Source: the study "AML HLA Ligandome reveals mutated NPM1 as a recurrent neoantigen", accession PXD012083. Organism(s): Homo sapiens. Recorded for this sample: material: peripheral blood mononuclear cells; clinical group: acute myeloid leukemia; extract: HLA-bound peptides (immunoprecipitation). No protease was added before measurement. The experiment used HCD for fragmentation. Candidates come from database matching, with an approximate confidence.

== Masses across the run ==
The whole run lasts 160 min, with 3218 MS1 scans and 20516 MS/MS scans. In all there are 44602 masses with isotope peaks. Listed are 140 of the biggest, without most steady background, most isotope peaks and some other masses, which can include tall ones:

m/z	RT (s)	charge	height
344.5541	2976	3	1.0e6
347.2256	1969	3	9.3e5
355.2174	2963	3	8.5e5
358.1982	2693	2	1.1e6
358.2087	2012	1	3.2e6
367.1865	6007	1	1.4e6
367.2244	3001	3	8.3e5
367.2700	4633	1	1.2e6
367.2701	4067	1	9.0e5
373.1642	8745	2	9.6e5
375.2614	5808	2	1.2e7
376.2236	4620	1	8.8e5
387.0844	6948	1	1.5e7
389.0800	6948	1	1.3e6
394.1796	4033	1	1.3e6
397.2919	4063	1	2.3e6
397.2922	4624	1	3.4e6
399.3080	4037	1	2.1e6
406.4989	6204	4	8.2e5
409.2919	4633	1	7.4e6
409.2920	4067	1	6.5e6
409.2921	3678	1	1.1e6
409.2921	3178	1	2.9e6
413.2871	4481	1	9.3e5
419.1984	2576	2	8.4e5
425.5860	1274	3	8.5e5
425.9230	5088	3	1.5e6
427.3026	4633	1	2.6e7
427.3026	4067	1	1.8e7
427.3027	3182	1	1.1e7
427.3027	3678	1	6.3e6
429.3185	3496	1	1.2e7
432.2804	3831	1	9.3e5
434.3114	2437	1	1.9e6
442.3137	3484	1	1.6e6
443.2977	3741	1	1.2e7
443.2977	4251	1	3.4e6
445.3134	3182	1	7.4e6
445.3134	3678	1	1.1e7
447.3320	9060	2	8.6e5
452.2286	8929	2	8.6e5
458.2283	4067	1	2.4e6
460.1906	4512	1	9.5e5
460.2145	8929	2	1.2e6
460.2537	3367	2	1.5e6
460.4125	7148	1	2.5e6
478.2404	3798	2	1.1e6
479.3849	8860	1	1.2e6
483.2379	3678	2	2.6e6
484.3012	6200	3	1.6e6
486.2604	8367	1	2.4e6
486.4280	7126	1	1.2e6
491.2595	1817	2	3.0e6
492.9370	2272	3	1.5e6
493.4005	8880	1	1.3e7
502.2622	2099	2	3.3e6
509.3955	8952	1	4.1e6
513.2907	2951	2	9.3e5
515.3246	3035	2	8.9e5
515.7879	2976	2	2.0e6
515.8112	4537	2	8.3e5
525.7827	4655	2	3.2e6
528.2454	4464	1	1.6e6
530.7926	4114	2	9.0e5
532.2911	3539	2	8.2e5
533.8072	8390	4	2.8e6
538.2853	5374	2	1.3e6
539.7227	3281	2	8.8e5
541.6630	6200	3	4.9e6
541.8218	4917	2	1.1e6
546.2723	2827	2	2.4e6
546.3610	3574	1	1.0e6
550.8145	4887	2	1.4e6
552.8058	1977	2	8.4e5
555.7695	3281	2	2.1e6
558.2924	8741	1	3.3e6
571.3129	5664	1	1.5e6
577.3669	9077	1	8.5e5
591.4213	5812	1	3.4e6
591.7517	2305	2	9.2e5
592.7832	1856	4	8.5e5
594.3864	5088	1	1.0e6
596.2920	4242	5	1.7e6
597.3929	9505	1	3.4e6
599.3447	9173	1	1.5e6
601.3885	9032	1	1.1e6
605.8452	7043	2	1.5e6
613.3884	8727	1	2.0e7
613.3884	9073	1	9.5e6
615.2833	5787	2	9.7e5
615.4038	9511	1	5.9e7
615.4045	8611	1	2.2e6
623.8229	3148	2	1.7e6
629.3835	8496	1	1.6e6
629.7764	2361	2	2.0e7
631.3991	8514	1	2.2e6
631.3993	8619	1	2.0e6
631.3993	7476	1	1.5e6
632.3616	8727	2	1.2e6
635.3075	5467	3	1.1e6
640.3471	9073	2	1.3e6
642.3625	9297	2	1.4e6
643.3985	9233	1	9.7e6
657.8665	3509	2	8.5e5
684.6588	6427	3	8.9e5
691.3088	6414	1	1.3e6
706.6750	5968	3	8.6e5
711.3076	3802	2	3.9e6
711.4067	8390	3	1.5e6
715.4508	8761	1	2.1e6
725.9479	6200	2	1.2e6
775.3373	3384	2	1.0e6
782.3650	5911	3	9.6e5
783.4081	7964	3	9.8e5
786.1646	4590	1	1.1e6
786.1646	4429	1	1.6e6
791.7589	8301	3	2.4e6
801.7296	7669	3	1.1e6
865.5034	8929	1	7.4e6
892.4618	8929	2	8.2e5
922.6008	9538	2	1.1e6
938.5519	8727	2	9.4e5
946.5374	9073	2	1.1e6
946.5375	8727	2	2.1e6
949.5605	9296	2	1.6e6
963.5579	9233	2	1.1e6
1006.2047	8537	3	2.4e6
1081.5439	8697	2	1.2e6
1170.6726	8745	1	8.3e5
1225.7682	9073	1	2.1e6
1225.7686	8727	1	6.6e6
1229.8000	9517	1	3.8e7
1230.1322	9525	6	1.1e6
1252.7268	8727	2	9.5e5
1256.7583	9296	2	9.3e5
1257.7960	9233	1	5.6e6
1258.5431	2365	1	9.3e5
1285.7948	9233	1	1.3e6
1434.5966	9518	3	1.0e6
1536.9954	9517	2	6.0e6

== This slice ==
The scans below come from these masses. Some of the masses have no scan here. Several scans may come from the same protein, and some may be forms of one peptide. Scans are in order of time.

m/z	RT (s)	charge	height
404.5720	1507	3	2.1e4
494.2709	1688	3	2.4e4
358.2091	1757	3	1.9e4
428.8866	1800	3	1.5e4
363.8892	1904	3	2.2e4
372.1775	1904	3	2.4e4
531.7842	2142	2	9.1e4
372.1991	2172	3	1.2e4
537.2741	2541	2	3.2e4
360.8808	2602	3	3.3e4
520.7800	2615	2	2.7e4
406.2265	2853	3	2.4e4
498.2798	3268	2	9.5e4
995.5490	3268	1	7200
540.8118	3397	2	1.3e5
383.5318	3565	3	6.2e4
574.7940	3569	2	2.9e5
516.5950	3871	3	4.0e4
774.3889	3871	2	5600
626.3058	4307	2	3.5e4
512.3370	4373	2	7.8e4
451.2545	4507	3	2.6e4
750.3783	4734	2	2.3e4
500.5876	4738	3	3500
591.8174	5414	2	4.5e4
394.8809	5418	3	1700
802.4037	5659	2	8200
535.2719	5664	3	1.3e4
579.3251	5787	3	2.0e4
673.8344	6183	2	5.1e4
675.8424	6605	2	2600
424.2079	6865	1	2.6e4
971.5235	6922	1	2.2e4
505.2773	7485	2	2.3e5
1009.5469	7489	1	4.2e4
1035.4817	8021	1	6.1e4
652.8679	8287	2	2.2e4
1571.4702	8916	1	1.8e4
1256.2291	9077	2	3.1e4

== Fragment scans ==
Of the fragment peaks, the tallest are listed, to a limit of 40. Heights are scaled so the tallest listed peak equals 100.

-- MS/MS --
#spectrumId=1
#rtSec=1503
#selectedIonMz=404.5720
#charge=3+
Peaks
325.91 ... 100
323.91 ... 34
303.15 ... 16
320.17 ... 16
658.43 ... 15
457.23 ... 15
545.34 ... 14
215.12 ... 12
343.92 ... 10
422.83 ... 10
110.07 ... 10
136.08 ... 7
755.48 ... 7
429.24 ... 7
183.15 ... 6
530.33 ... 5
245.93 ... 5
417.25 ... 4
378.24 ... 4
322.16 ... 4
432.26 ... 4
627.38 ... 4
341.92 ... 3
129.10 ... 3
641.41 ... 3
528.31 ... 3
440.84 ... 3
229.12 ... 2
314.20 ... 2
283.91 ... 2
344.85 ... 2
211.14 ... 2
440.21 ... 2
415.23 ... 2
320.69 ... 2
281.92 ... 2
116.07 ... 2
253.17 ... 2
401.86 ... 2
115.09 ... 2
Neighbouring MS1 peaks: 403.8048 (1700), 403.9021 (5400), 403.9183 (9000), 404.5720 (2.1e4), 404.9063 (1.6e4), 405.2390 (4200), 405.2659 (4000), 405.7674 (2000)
Proposed sequence: YRHPLIREK, probability 0.99
Identified fragments: 432.26 y3 +REK, 545.34 y4 +I, 658.43 y5 +L, 755.48 y6 +P, 378.24 y6(2+), 320.17 b2 +YR, 457.23 b3 +H, 229.12 b3(2+), 129.10 y1-18, 415.23 y3-17, 528.31 y4-17, 303.15 b2-17, 440.21 b3-17, 429.24 a3, 110.07 imm H, 136.08 imm Y

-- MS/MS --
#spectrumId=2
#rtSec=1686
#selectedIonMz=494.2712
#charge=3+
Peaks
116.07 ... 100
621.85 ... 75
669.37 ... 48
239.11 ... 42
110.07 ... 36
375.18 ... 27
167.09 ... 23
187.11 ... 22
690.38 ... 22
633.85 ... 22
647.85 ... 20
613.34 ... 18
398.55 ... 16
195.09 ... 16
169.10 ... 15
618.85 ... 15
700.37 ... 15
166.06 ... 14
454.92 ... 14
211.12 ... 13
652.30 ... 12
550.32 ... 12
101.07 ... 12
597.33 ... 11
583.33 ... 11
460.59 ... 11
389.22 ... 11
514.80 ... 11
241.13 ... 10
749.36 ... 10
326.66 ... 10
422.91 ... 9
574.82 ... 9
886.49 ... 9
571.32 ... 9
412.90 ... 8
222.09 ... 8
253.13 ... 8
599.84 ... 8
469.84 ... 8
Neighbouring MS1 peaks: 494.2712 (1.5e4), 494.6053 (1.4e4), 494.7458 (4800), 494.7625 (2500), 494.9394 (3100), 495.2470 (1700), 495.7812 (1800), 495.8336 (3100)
Proposed sequence: THTRVSVQRTQAP, probability 0.99
Identified fragments: 116.07 y1 +P, 187.11 y2 +A, 700.37 y6, 571.32 y10(2+), 621.85 y11(2+) +T, 690.38 y12(2+) +H, 460.59 y12(3+), 239.11 b2 +TH, 647.85 b11(2+), 169.10 y2-18, 613.34 y11-17(2+), 574.82 b10-18(2+), 211.12 a2, 101.07 imm Q, 110.07 imm H

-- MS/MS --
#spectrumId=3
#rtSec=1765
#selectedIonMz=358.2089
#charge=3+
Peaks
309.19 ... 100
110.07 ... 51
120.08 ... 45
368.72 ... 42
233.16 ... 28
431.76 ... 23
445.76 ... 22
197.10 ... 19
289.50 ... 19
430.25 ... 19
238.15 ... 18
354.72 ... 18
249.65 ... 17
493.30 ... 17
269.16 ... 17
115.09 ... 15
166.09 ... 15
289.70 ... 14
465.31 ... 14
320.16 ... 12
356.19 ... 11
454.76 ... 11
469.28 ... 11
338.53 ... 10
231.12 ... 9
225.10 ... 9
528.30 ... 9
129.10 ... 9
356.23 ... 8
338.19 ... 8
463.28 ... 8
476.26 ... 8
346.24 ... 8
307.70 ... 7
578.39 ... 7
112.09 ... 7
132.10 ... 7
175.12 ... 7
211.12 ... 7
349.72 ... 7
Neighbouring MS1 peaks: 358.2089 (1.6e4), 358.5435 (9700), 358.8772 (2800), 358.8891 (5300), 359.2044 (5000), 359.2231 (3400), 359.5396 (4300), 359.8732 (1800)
Proposed sequence: GRAGRVRPGF, probability 0.99
Identified fragments: 166.09 y1 +F, 320.16 y3 +PG, 476.26 y4 +R, 430.25 y8(2+), 249.65 b5(2+), 197.10 b2-17, 368.72 b7-17(2+), 445.76 b9-17(2+), 112.09 imm R-17, 120.08 imm F

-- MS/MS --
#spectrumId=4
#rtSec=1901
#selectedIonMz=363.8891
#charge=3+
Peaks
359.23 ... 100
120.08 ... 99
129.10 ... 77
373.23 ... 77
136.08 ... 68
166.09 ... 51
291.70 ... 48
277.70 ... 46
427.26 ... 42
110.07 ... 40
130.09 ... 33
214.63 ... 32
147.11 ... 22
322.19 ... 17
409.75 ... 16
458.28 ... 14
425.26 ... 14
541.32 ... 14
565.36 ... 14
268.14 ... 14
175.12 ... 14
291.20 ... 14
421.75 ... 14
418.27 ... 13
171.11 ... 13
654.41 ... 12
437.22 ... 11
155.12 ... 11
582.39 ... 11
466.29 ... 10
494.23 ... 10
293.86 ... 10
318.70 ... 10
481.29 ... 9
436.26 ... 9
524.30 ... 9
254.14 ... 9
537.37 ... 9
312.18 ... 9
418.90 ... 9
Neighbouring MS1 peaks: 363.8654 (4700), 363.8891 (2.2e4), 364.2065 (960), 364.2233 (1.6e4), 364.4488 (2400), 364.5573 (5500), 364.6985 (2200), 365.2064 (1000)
Proposed sequence: QRQKIKAAF, probability 0.95; or RRLGVYPTK, probability 0.05
Identified fragments under the best match: 166.09 y1 +F, 436.26 y4 +KAA, 541.32 b4, 654.41 b5 +I, 268.14 b2-17, 318.70 b5-18(2+), 418.27 b7-18(2+), 120.08 imm F

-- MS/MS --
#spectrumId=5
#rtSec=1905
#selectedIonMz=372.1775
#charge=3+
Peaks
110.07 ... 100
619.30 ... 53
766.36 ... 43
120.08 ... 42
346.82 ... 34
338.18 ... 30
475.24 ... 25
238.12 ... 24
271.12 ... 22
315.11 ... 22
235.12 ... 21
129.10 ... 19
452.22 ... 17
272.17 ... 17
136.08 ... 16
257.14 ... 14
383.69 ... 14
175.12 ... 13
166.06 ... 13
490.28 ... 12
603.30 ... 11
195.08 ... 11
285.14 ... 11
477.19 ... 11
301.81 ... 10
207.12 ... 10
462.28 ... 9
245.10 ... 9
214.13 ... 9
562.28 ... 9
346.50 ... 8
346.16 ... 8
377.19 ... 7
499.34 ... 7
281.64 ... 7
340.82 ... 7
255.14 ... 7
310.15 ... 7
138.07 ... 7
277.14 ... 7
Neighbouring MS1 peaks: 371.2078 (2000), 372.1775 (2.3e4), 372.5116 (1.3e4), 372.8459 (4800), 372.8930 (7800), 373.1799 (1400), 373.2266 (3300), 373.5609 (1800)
Proposed sequence: NPHFGSHRY, probability 0.99
Identified fragments: 338.18 y2 +RY, 475.24 y3 +H, 238.12 y3(2+), 562.28 y4 +S, 281.64 y4(2+), 619.30 y5 +G, 310.15 y5(2+), 766.36 y6 +F, 383.69 y6(2+), 452.22 y7(2+) +H, 301.81 y7(3+), 195.08 b2-17, 207.12 internal PH-28, 235.12 internal PH, 257.14 internal HF-28, 285.14 internal HF, 110.07 imm H, 120.08 imm F, 136.08 imm Y

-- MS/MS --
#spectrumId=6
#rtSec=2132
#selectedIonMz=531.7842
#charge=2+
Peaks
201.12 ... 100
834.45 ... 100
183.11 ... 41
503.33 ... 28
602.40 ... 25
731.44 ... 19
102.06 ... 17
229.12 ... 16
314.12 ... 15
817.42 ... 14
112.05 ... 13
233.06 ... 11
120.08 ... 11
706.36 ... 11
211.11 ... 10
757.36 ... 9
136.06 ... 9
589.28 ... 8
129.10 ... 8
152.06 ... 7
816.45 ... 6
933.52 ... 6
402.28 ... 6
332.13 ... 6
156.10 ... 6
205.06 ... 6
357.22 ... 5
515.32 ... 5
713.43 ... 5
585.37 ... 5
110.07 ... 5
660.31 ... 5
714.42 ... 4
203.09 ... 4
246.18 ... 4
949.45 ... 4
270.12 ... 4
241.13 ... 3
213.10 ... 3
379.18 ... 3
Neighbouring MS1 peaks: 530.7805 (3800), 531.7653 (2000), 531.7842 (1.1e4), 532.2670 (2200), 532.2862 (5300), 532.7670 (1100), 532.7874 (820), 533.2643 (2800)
Proposed sequence: EVCEVTRVK, probability 0.99
Identified fragments: 246.18 y2 +VK, 402.28 y3 +R, 503.33 y4 +T, 602.40 y5 +V, 731.44 y6 +E, 834.45 y7 +C, 933.52 y8 +V, 229.12 b2 +EV, 332.13 b3 +C, 129.10 y1-18, 585.37 y5-17, 713.43 y6-18, 714.42 y6-17, 357.22 y6-18(2+), 816.45 y7-18, 817.42 y7-17, 211.11 b2-18, 314.12 b3-18, 102.06 a1, 201.12 a2, 203.09 internal VC, 205.06 internal CE-28, 233.06 internal CE

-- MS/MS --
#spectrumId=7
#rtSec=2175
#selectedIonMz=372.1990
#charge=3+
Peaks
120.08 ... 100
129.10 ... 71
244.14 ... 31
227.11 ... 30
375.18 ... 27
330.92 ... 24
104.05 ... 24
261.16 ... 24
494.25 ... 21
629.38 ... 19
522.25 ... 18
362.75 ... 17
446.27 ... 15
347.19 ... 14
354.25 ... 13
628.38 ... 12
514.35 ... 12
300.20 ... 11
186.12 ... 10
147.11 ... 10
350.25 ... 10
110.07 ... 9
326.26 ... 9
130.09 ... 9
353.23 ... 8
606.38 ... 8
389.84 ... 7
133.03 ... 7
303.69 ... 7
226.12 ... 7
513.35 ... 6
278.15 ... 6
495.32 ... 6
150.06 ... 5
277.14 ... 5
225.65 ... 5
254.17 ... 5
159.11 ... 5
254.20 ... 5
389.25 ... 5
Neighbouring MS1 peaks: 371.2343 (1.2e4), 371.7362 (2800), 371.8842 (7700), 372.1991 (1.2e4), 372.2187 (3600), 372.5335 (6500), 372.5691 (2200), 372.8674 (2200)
Proposed sequence: SRMFFGKNK, probability 0.99
Identified fragments: 147.11 y1 +K, 261.16 y2 +N, 389.25 y3 +K, 446.27 y4 +G, 244.14 b2 +SR, 375.18 b3 +M, 522.25 b4 +F, 129.10 y1-18, 130.09 y1-17, 227.11 b2-17, 347.19 a3, 494.25 a4, 186.12 internal GK, 104.05 imm M, 120.08 imm F

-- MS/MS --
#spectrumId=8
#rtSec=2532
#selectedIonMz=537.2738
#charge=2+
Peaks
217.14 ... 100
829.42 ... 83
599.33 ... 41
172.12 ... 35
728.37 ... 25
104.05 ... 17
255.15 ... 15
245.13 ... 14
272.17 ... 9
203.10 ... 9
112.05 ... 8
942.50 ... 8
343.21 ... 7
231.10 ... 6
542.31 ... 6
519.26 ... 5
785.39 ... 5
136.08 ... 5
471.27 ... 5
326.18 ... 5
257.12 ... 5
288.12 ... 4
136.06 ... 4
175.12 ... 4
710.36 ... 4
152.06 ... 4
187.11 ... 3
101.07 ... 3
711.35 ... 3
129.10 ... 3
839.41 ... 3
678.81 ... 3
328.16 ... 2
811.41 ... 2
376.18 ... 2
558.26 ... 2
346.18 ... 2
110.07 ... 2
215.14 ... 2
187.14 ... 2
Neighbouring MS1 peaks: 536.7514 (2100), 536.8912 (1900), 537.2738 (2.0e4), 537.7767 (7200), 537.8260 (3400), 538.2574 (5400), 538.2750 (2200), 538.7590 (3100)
Proposed sequence: MITEGAQAPR, probability 0.99
Identified fragments: 175.12 y1 +R, 272.17 y2 +P, 343.21 y3 +A, 471.27 y4 +Q, 542.31 y5 +A, 599.33 y6 +G, 728.37 y7 +E, 829.42 y8 +T, 942.50 y9 +I, 245.13 b2 +MI, 346.18 b3 +T, 255.15 y2-17, 326.18 y3-17, 710.36 y7-18, 711.35 y7-17, 811.41 y8-18, 328.16 b3-18, 217.14 a2, 187.14 internal IT-28, 203.10 internal TE-28, 215.14 internal IT, 231.10 internal TE, 257.12 internal GAQ, 288.12 internal TEG, 101.07 imm Q, 104.05 imm M

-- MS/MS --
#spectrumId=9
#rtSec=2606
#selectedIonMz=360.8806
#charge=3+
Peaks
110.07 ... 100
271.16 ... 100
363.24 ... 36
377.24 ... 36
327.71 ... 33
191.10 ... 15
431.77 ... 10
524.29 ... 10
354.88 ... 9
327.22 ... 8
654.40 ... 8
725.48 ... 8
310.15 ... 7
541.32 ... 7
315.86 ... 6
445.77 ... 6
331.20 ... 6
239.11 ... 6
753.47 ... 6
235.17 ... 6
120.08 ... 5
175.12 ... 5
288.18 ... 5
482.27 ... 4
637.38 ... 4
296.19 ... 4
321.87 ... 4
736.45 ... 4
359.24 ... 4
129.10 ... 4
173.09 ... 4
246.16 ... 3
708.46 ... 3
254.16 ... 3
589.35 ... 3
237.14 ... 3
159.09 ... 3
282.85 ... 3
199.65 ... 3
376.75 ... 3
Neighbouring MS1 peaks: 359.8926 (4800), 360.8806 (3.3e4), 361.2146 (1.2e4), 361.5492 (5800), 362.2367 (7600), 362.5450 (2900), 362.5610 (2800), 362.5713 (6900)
Proposed sequence: RRLDLVHTA, probability 0.99
Identified fragments: 191.10 y2 +TA, 541.32 b4, 271.16 b4(2+), 654.40 b5 +L, 327.71 b5(2+), 753.47 b6 +V, 377.24 b6(2+), 445.77 b7(2+) +H, 173.09 y2-18, 310.15 y3-18, 296.19 b2-17, 524.29 b4-17, 637.38 b5-17, 725.48 a6, 354.88 p-18(3+), 237.14 internal VH, 239.11 internal HT, 110.07 imm H

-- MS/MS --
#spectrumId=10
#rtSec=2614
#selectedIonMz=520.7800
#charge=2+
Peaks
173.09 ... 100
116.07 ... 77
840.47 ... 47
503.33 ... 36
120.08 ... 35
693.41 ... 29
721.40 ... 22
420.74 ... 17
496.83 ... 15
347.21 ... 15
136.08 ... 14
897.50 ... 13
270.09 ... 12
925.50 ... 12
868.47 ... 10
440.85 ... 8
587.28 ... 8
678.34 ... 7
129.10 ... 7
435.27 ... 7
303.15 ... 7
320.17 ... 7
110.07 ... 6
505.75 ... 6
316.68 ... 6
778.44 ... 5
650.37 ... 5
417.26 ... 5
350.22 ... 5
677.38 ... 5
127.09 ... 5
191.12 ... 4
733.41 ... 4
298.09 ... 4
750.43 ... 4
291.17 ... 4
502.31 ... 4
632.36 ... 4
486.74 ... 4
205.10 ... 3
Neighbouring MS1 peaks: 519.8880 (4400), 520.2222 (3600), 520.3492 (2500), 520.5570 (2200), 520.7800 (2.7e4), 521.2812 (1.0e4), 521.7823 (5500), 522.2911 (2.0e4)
Proposed sequence: YRKTTAFGP, probability 0.98
Identified fragments: 116.07 y1 +P, 173.09 y2 +G, 320.17 b2 +YR, 650.37 b5 +KTT, 721.40 b6 +A, 868.47 b7 +F, 925.50 b8 +G, 303.15 b2-17, 632.36 b5-18, 316.68 b5-18(2+), 693.41 a6, 840.47 a7, 897.50 a8, 205.10 internal FG, 120.08 imm F, 136.08 imm Y

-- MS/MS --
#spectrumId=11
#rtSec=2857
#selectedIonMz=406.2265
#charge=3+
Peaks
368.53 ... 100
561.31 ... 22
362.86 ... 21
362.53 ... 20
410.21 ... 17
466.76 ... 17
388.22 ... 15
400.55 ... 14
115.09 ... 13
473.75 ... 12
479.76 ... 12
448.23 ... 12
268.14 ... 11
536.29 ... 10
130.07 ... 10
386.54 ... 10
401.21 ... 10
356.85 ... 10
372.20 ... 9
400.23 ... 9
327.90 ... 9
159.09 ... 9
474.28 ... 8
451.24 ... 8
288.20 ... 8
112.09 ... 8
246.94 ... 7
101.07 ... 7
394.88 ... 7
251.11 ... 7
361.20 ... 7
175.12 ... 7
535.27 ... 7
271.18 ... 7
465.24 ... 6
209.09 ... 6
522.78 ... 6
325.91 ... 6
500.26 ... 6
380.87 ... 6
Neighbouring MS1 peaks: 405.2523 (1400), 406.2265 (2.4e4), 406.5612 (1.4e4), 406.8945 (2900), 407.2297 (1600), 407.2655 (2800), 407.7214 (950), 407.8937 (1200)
Proposed sequence: QRSQRSWRL, probability 0.99
Identified fragments: 288.20 y2 +RL, 474.28 y3 +W, 561.31 y4 +S, 466.76 y7(2+) +SQR, 372.20 b3 +QRS, 500.26 b4 +Q, 465.24 b7(2+) +RSW, 271.18 y2-17, 536.29 y8-17(2+), 268.14 b2-17, 101.07 a1, 400.23 p-18(3+), 400.55 p-17(3+), 112.09 imm R-17, 159.09 imm W

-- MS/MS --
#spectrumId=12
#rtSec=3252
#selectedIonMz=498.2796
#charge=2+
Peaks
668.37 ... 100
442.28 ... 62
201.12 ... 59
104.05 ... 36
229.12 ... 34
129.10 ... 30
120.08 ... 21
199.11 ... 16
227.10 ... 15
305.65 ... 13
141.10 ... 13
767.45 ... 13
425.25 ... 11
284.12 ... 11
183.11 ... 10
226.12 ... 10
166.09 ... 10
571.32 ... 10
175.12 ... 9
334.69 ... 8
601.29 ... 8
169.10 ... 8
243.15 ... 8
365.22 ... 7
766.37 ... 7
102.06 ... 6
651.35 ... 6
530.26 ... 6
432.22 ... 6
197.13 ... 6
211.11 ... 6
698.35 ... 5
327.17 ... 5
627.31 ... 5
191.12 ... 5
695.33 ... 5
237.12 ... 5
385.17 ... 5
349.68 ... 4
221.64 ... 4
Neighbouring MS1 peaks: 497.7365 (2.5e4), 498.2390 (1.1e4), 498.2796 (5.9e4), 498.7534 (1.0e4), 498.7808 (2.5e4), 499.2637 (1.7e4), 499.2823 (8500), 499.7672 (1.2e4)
Proposed sequence: EVVPEPVAR, probability 0.99
Identified fragments: 175.12 y1 +R, 442.28 y4 +PVA, 221.64 y4(2+), 571.32 y5 +E, 668.37 y6 +P, 334.69 y6(2+), 229.12 b2 +EV, 425.25 y4-17, 211.11 b2-18, 102.06 a1, 201.12 a2, 197.13 internal VP, 199.11 internal PE-28, 227.10 internal PE

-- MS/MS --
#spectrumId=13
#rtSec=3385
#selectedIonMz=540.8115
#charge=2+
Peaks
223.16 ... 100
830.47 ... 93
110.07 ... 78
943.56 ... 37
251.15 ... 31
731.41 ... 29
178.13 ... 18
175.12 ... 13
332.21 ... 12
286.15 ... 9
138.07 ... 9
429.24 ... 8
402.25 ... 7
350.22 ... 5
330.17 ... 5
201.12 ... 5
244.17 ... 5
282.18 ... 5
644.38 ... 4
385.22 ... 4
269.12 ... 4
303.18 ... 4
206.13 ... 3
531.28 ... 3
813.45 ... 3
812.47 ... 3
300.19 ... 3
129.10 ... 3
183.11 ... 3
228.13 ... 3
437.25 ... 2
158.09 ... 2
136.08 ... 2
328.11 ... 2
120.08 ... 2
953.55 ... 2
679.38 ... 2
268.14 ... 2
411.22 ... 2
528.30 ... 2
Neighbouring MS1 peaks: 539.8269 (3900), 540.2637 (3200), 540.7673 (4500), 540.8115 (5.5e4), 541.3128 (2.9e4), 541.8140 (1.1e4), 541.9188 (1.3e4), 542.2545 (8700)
Proposed sequence: HIVSIEVQR, probability 0.99
Identified fragments: 175.12 y1 +R, 303.18 y2 +Q, 402.25 y3 +V, 531.28 y4 +E, 644.38 y5 +I, 731.41 y6 +S, 830.47 y7 +V, 943.56 y8 +I, 251.15 b2 +HI, 350.22 b3 +V, 437.25 b4 +S, 679.38 b6 +IE, 158.09 y1-17, 286.15 y2-17, 385.22 y3-17, 812.47 y7-18, 813.45 y7-17, 332.21 b3-18, 223.16 a2, 183.11 internal SI-18, 201.12 internal SI, 228.13 internal VQ, 282.18 internal IVS-18, 300.19 internal IVS, 330.17 internal SIE, 429.24 internal VSIE, 110.07 imm H

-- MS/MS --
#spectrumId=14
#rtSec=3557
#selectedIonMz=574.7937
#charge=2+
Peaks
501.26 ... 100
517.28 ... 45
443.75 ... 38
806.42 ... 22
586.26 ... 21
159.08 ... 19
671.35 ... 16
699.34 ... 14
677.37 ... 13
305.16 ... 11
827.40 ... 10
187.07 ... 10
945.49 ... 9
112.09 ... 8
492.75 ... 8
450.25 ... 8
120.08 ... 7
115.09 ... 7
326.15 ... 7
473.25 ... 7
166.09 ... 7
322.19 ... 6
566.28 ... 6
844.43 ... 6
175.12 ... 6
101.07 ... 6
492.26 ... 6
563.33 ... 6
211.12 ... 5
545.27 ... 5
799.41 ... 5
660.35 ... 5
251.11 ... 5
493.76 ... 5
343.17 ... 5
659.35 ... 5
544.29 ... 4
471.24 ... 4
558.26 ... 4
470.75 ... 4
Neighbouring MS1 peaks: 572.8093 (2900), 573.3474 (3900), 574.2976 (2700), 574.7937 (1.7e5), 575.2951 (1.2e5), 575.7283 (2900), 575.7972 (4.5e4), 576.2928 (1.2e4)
Proposed sequence: DARENIQRF, probability 0.99
Identified fragments: 166.09 y1 +F, 322.19 y2 +R, 450.25 y3 +Q, 563.33 y4 +I, 677.37 y5 +N, 806.42 y6 +E, 517.28 y8(2+) +AR, 187.07 b2 +DA, 343.17 b3 +R, 586.26 b5 +EN, 699.34 b6 +I, 827.40 b7 +Q, 492.26 b8(2+) +R, 305.16 y2-17, 660.35 y5-17, 945.49 y7-17, 473.25 y7-17(2+), 326.15 b3-17, 159.08 a2, 558.26 a5, 671.35 a6, 799.41 a7, 566.28 p-17(2+), 101.07 imm Q, 112.09 imm R-17, 120.08 imm F

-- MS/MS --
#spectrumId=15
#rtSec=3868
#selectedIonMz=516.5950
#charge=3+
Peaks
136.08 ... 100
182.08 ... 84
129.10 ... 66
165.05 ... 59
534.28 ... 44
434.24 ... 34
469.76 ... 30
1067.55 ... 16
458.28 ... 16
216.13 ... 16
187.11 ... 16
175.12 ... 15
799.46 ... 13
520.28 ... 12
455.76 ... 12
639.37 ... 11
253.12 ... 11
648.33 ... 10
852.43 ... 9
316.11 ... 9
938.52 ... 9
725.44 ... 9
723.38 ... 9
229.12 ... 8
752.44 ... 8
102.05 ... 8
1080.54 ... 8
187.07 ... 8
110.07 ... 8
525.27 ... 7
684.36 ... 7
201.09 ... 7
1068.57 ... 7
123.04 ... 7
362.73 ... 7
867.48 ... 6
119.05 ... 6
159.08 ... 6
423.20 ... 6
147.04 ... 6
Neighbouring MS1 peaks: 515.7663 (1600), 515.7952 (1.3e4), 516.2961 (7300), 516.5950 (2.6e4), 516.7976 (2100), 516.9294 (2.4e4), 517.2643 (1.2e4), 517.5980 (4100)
Proposed sequence: SKTKGHLDAELDAY, probability 0.99
Identified fragments: 182.08 y1 +Y, 253.12 y2 +A, 216.13 b2 +SK, 639.37 b6, 752.44 b7 +L, 867.48 b8 +D, 434.24 b8(2+), 938.52 b9 +A, 469.76 b9(2+), 1067.55 b10 +E, 534.28 b10(2+), 648.33 b12(2+) +LD, 525.27 b10-18(2+), 159.08 internal DA-28, 187.07 internal DA, 201.09 internal AE, 229.12 internal LD, 316.11 internal DAE, 423.20 internal GHLD, 102.05 imm E, 110.07 imm H, 136.08 imm Y

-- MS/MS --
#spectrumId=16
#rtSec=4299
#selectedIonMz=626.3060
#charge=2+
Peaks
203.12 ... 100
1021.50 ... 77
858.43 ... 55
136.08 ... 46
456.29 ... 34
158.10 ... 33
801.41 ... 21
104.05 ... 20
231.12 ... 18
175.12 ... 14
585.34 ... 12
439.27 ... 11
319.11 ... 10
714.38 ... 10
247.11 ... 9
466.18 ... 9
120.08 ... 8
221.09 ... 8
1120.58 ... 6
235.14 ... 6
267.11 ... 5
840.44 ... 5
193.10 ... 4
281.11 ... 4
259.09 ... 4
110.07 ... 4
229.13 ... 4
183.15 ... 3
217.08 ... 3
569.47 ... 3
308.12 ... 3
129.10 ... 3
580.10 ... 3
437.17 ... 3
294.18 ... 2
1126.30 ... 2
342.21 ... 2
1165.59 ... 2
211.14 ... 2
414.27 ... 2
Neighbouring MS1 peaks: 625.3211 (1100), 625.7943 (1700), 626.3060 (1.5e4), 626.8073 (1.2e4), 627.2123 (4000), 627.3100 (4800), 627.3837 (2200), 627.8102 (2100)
Proposed sequence: MVYGSEEPLAR, probability 0.99
Identified fragments: 175.12 y1 +R, 456.29 y4 +PLA, 585.34 y5 +E, 714.38 y6 +E, 801.41 y7 +S, 858.43 y8 +G, 1021.50 y9 +Y, 231.12 b2 +MV, 229.13 y2-17, 342.21 y3-17, 439.27 y4-17, 203.12 a2, 183.15 internal PL-28, 193.10 internal YG-28, 211.14 internal PL, 217.08 internal SE, 221.09 internal YG, 259.09 internal EE, 308.12 internal YGS, 437.17 internal YGSE, 104.05 imm M, 136.08 imm Y

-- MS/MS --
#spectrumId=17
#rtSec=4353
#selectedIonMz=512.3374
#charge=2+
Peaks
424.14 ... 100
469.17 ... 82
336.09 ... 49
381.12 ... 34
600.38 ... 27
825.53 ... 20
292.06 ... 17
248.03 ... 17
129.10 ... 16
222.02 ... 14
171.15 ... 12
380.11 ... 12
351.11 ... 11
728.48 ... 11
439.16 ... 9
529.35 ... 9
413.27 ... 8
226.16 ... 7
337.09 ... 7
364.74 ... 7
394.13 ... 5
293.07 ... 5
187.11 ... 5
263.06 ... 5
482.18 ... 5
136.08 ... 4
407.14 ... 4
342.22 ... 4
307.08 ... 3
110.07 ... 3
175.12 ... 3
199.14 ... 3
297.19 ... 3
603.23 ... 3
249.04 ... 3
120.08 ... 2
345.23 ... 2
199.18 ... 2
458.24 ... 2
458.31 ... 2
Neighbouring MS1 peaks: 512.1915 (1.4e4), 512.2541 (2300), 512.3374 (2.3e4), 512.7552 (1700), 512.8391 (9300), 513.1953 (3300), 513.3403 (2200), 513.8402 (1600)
Proposed sequence: VVPKAAIVAR, probability 0.99
Identified fragments: 175.12 y1 +R, 345.23 y3 +VA, 458.31 y4 +I, 529.35 y5 +A, 600.38 y6 +A, 728.48 y7 +K, 364.74 y7(2+), 825.53 y8 +P, 413.27 y8(2+), 199.14 b2 +VV, 171.15 a2

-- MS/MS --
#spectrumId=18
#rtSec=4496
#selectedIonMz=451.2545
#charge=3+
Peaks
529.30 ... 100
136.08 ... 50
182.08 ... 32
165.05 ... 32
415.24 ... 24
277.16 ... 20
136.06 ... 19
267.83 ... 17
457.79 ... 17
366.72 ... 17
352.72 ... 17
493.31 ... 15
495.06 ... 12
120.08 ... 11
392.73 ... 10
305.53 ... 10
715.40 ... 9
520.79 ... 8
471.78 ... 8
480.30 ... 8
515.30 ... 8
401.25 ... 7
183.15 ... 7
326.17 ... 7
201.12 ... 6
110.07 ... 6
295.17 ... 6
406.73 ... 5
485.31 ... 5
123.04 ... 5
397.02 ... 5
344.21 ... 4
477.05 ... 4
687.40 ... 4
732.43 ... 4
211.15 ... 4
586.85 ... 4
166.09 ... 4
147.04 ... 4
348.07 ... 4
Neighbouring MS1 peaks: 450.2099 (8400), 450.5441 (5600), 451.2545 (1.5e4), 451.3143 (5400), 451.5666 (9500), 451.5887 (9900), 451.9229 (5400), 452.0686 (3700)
Proposed sequence: RRAKGYPIDLY, probability 0.99
Identified fragments: 182.08 y1 +Y, 295.17 y2 +L, 732.43 b6, 366.72 b6(2+), 415.24 b7(2+) +P, 471.78 b8(2+) +I, 529.30 b9(2+) +D, 715.40 b6-17, 406.73 b7-17(2+), 520.79 b9-17(2+), 183.15 internal PI-28, 211.15 internal PI, 326.17 internal PID, 136.08 imm Y

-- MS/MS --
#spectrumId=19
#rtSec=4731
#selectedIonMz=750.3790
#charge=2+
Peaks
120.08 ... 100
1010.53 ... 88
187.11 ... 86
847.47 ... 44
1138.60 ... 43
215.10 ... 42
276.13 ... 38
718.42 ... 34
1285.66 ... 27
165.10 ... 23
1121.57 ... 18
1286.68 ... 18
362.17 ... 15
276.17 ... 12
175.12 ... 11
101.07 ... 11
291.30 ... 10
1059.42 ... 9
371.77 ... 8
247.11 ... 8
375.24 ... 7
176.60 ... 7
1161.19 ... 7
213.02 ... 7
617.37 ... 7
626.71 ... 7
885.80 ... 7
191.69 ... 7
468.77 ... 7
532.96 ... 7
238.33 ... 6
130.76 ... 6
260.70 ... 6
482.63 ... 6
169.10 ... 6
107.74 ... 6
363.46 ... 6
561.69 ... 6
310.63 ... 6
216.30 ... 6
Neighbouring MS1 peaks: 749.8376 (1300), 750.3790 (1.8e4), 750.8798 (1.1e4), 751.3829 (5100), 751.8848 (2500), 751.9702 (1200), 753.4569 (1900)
Proposed sequence: DVFQYETNKVTR, probability 0.99
Identified fragments: 175.12 y1 +R, 276.17 y2 +T, 375.24 y3 +V, 617.37 y5 +NK, 718.42 y6 +T, 847.47 y7 +E, 1010.53 y8 +Y, 1138.60 y9 +Q, 1285.66 y10 +F, 215.10 b2 +DV, 362.17 b3 +F, 1121.57 y9-17, 187.11 a2, 276.13 internal FQ, 101.07 imm Q, 120.08 imm F

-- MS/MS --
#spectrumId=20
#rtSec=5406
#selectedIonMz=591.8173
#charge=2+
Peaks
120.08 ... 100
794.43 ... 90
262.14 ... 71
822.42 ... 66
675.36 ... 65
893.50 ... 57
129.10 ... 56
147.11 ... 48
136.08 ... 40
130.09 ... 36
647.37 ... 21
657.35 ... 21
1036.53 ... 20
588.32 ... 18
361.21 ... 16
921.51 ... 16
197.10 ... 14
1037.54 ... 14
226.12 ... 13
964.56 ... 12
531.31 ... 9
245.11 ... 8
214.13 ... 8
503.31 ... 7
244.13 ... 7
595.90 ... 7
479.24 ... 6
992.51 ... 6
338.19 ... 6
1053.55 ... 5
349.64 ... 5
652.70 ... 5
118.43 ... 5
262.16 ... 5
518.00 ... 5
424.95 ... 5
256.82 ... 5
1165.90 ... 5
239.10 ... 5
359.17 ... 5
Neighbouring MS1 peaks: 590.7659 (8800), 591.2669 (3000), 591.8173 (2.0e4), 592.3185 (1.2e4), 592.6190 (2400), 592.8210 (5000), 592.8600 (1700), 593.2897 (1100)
Proposed sequence: GRIGFGSFVDK, probability 0.99
Identified fragments: 147.11 y1 +K, 262.14 y2 +D, 361.21 y3 +V, 214.13 b2 +GR, 531.31 b5 +IGF, 588.32 b6 +G, 675.36 b7 +S, 338.19 b7(2+), 822.42 b8 +F, 921.51 b9 +V, 1036.53 b10 +D, 129.10 y1-18, 130.09 y1-17, 244.13 y2-18, 245.11 y2-17, 197.10 b2-17, 657.35 b7-18, 503.31 a5, 647.37 a7, 794.43 a8, 893.50 a9, 120.08 imm F

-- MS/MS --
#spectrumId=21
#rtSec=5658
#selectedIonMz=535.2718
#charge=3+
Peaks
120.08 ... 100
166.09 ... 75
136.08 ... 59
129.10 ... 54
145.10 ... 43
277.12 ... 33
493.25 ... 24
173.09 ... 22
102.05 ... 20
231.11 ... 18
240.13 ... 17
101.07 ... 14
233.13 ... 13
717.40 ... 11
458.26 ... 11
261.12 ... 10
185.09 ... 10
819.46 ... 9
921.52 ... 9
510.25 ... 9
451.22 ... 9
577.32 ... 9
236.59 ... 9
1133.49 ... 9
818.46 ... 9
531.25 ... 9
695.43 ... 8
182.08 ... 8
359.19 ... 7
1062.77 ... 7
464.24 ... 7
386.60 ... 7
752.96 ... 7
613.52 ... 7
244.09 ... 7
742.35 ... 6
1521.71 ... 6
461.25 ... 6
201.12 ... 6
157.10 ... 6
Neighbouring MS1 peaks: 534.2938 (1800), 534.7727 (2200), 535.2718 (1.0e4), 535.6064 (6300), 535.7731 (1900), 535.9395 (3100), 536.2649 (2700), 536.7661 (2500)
Proposed sequence: KETVFTKSPYQEF, probability 0.90
Identified fragments: 166.09 y1 +F, 359.19 b3 +KET, 458.26 b4 +V, 921.52 b8, 461.25 b8(2+), 277.12 y2-18, 240.13 b2-18, 157.10 internal SP-28, 185.09 internal SP, 201.12 internal TV, 233.13 internal PY-28, 261.12 internal PY, 101.07 imm Q, 102.05 imm E, 120.08 imm F, 136.08 imm Y

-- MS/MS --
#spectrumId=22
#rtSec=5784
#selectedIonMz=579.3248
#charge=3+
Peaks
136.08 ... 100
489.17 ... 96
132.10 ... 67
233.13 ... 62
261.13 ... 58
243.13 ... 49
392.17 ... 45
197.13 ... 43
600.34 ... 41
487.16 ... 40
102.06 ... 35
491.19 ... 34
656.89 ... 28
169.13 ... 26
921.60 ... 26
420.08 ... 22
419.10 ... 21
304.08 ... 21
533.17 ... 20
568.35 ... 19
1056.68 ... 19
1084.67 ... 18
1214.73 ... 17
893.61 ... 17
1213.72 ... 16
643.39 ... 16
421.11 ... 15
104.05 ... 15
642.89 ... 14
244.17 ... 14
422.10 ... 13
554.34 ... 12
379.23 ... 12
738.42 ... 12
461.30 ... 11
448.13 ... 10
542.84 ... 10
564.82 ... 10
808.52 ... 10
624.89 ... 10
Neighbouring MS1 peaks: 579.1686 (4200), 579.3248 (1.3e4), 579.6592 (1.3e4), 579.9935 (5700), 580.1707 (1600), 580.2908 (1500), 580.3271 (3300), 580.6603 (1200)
Proposed sequence: M(+15.99)LMPKKNRIAIYEL, probability 0.98
Identified fragments: 132.10 y1 +L, 261.13 b2 +M(+15.99)L, 392.17 b3 +M, 564.82 b9(2+), 600.34 b10(2+) +A, 656.89 b11(2+) +I, 738.42 b12(2+) +Y, 243.13 y2-18, 197.13 b2-64, 233.13 a2, 102.06 imm E, 104.05 imm M, 136.08 imm Y

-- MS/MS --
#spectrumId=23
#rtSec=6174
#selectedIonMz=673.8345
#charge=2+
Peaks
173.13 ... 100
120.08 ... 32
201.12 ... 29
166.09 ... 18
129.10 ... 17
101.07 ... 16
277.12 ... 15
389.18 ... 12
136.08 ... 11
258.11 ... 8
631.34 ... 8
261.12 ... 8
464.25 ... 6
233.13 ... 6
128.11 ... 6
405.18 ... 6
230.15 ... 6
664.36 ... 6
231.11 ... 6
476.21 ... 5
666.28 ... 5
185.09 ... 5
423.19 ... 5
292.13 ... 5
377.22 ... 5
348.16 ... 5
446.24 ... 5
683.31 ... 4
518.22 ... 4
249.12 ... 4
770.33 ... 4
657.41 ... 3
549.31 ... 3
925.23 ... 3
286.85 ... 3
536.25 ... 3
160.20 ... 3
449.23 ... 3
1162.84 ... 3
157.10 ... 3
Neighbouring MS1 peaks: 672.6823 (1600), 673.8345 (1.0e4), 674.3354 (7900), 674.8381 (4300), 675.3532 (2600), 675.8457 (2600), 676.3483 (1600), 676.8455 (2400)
Compared with scan 21, the neutral mass is about 257.14 Da lighter. Recurring here: scan 21's y1. Shifted by that mass: that scan's b4 to 201.12 (b2 here), b8 to 664.36 (b6 here).
Proposed sequence: TVFTKSPYQEF, probability 0.99
Identified fragments: 166.09 y1 +F, 423.19 y3 +QE, 683.31 y5 +PY, 770.33 y6 +S, 201.12 b2 +TV, 449.23 b4 +FT, 664.36 b6 +KS, 277.12 y2-18, 405.18 y3-18, 666.28 y5-17, 173.13 a2, 157.10 internal SP-28, 185.09 internal SP, 230.15 internal TK, 231.11 internal FT-18, 233.13 internal PY-28, 249.12 internal FT, 258.11 internal QE, 261.12 internal PY, 292.13 internal YQ, 348.16 internal SPY, 377.22 internal FTK, 389.18 internal PYQ, 464.25 internal FTKS, 476.21 internal SPYQ, 518.22 internal PYQE, 101.07 imm Q, 120.08 imm F, 136.08 imm Y

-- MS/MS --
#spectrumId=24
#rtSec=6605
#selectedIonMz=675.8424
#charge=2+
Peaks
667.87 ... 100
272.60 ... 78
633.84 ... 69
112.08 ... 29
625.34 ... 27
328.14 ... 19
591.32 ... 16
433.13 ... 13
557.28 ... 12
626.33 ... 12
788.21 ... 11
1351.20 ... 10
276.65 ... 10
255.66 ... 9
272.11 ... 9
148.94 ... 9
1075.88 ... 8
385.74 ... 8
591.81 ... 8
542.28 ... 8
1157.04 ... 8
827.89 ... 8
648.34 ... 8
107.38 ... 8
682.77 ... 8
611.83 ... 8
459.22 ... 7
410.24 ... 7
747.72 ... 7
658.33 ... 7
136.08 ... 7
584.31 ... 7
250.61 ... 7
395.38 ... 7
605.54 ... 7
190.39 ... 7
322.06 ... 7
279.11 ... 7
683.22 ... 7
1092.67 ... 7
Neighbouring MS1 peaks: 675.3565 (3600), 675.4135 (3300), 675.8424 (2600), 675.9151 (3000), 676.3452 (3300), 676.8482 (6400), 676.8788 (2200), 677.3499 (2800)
Proposed sequence: unidentified

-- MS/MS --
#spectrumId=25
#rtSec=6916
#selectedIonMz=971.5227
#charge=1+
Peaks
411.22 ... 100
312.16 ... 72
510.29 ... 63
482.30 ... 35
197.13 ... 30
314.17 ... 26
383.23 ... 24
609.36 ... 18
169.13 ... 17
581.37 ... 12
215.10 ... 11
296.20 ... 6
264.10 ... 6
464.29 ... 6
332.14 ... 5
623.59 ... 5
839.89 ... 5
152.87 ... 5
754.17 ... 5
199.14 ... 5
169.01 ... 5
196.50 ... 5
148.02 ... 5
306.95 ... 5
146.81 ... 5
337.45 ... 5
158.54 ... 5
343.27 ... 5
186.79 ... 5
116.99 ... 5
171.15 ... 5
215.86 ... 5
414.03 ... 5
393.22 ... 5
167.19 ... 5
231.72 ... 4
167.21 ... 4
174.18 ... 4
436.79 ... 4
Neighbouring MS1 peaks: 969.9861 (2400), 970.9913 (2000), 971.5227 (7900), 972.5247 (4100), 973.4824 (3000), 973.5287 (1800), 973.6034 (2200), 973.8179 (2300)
Proposed sequence: VPVDVVVNM, probability 0.99
Identified fragments: 264.10 y2 +NM, 197.13 b2 +VP, 296.20 b3 +V, 411.22 b4 +D, 510.29 b5 +V, 609.36 b6 +V, 393.22 b4-18, 169.13 a2, 383.23 a4, 482.30 a5, 581.37 a6, 171.15 internal VV-28, 199.14 internal VV, 215.10 internal VD, 312.16 internal PVD, 314.17 internal VDV

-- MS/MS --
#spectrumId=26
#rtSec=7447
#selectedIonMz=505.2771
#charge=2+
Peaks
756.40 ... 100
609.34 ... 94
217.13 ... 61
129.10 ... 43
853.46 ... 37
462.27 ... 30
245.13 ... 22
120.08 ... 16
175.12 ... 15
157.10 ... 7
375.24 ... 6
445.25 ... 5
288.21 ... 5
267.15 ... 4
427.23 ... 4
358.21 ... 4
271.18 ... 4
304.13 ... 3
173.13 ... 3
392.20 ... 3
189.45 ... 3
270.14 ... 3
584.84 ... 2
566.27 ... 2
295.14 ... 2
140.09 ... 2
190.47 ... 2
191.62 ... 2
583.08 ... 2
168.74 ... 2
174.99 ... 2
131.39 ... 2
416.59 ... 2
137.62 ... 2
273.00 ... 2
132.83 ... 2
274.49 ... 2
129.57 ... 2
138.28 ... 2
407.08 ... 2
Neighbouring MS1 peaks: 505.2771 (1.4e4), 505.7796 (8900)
Proposed sequence: GVPFFSSLR, probability 0.99
Identified fragments: 175.12 y1 +R, 288.21 y2 +L, 375.24 y3 +S, 462.27 y4 +S, 609.34 y5 +F, 756.40 y6 +F, 853.46 y7 +P, 427.23 y7(2+), 157.10 b2 +GV, 271.18 y2-17, 358.21 y3-17, 445.25 y4-17, 129.10 a2, 217.13 internal PF-28, 245.13 internal PF, 267.15 internal FF-28, 295.14 internal FF, 392.20 internal PFF, 120.08 imm F

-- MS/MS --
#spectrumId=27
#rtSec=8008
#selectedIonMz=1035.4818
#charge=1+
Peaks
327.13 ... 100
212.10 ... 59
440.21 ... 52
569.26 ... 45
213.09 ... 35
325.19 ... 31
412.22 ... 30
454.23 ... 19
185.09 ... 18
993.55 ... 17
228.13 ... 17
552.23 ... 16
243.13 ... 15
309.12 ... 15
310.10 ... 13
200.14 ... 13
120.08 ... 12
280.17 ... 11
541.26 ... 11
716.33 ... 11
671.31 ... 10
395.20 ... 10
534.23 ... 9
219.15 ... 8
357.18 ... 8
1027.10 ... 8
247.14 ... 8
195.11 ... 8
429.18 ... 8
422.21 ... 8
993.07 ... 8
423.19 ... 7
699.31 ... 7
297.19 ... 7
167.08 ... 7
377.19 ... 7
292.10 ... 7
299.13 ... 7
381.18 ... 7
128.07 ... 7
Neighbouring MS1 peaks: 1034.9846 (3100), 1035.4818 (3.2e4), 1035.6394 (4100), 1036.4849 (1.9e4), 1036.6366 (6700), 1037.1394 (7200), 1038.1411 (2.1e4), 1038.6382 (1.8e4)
Proposed sequence: DPNLEFVAM, probability 0.99
Identified fragments: 213.09 b2 +DP, 327.13 b3 +N, 440.21 b4 +L, 569.26 b5 +E, 716.33 b6 +F, 422.21 b4-18, 423.19 b4-17, 552.23 b5-17, 185.09 a2, 299.13 a3, 412.22 a4, 541.26 a5, 200.14 internal NL-28, 212.10 internal PN, 219.15 internal FV-28, 228.13 internal NL, 243.13 internal LE, 247.14 internal FV, 325.19 internal PNL, 357.18 internal NLE, 454.23 internal PNLE, 120.08 imm F

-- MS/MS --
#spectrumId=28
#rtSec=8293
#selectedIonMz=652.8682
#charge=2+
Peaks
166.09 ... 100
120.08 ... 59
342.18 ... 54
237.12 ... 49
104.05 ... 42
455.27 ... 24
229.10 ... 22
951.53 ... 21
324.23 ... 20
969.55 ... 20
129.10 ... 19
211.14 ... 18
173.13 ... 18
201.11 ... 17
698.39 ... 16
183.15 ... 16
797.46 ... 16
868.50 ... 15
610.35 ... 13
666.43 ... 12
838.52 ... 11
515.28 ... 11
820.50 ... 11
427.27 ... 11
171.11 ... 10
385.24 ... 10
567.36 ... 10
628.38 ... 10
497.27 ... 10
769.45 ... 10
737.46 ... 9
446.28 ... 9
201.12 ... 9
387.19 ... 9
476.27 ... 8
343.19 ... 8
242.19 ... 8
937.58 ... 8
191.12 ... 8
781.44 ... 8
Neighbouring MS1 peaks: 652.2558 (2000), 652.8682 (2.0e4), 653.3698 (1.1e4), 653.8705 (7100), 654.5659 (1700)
Proposed sequence: MPILKDVATVAF, probability 0.99
Identified fragments: 166.09 y1 +F, 237.12 y2 +A, 229.10 b2 +MP, 342.18 b3 +I, 455.27 b4 +L, 698.39 b6 +KD, 797.46 b7 +V, 868.50 b8 +A, 969.55 b9 +T, 951.53 b9-18, 476.27 b9-18(2+), 201.11 a2, 427.27 a4, 171.11 internal VA, 173.13 internal TV-28, 183.15 internal PI-28, 201.12 internal TV, 211.14 internal PI, 242.19 internal LK, 324.23 internal PIL, 387.19 internal DVAT, 104.05 imm M, 120.08 imm F

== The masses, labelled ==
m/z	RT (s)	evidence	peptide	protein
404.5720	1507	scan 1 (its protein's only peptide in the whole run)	YRHPLIREK	ADD3 (rests on one peptide)
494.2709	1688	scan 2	THTRVSVQRTQAP	RPS2
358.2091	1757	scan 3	GRAGRVRPGF	DHX9
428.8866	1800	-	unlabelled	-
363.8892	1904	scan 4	QRQKIKAAF	ANXA7
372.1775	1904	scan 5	NPHFGSHRY	DHX9
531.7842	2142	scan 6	EVCEVTRVK	TXNIP
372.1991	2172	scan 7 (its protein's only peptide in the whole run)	SRMFFGKNK	MRTO4 (rests on one peptide)
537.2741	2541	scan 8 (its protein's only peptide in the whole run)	MITEGAQAPR	CFP (rests on one peptide)
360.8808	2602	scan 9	RRLDLVHTA	SNRNP200
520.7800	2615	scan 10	YRKTTAFGP	LSM14A
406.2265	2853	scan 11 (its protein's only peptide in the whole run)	QRSQRSWRL	ITGAM (rests on one peptide)
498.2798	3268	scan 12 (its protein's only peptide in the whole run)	EVVPEPVAR	DCK (rests on one peptide)
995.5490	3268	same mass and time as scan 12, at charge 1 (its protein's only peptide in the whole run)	EVVPEPVAR	DCK (rests on one peptide)
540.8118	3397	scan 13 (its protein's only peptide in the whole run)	HIVSIEVQR	NAA38 (rests on one peptide)
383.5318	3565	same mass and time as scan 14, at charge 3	DARENIQRF	SAA1
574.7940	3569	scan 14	DARENIQRF	SAA1
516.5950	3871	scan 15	SKTKGHLDAELDAY	CHTOP
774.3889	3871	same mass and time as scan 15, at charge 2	SKTKGHLDAELDAY	CHTOP
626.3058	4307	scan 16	MVYGSEEPLAR	MPO
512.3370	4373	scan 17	VVPKAAIVAR	TXNIP
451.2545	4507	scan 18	RRAKGYPIDLY	ITGB2
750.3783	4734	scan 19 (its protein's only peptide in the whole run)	DVFQYETNKVTR	P2RX7 (rests on one peptide)
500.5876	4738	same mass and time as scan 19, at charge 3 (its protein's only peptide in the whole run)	DVFQYETNKVTR	P2RX7 (rests on one peptide)
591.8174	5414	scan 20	GRIGFGSFVDK	ITGB2
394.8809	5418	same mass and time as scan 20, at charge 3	GRIGFGSFVDK	ITGB2
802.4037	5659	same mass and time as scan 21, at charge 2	KETVFTKSPYQEF	RPS2
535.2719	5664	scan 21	KETVFTKSPYQEF	RPS2
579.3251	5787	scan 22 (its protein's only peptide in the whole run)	M(+15.99)LMPKKNRIAIYEL	RPS10 (rests on one peptide)
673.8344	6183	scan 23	TVFTKSPYQEF	RPS2
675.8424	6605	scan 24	unlabelled	-
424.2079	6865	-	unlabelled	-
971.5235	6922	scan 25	VPVDVVVNM	FAR1
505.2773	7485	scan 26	GVPFFSSLR	MPO
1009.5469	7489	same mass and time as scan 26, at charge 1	GVPFFSSLR	MPO
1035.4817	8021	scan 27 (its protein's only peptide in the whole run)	DPNLEFVAM	RAN (rests on one peptide)
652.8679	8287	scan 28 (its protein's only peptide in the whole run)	MPILKDVATVAF	CTBP1 (rests on one peptide)
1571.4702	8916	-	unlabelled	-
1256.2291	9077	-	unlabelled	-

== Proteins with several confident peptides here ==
- Scans 2, 21 and 23: 3 peptides of Small ribosomal subunit protein uS5 (RPS2, P15880). These scans cover residues 257-269 and 276-288 of its 293 residues.
- Scans 3 and 5: 2 peptides of ATP-dependent RNA helicase A (DHX9, Q08211). These scans cover residues 673-681 and 763-772 of its 1270 residues.
- Scans 6 and 17: 2 peptides of Thioredoxin-interacting protein (TXNIP, Q9H3M7). These scans cover residues 34-42 and 209-218 of its 391 residues.
- Scans 16 and 26: 2 peptides of Myeloperoxidase (MPO, P05164). These scans cover residues 2-10 and 341-351 of its 745 residues.
- Scans 18 and 20: 2 peptides of Integrin beta-2 (ITGB2, P05107). These scans cover residues 120-130 and 164-174 of its 769 residues.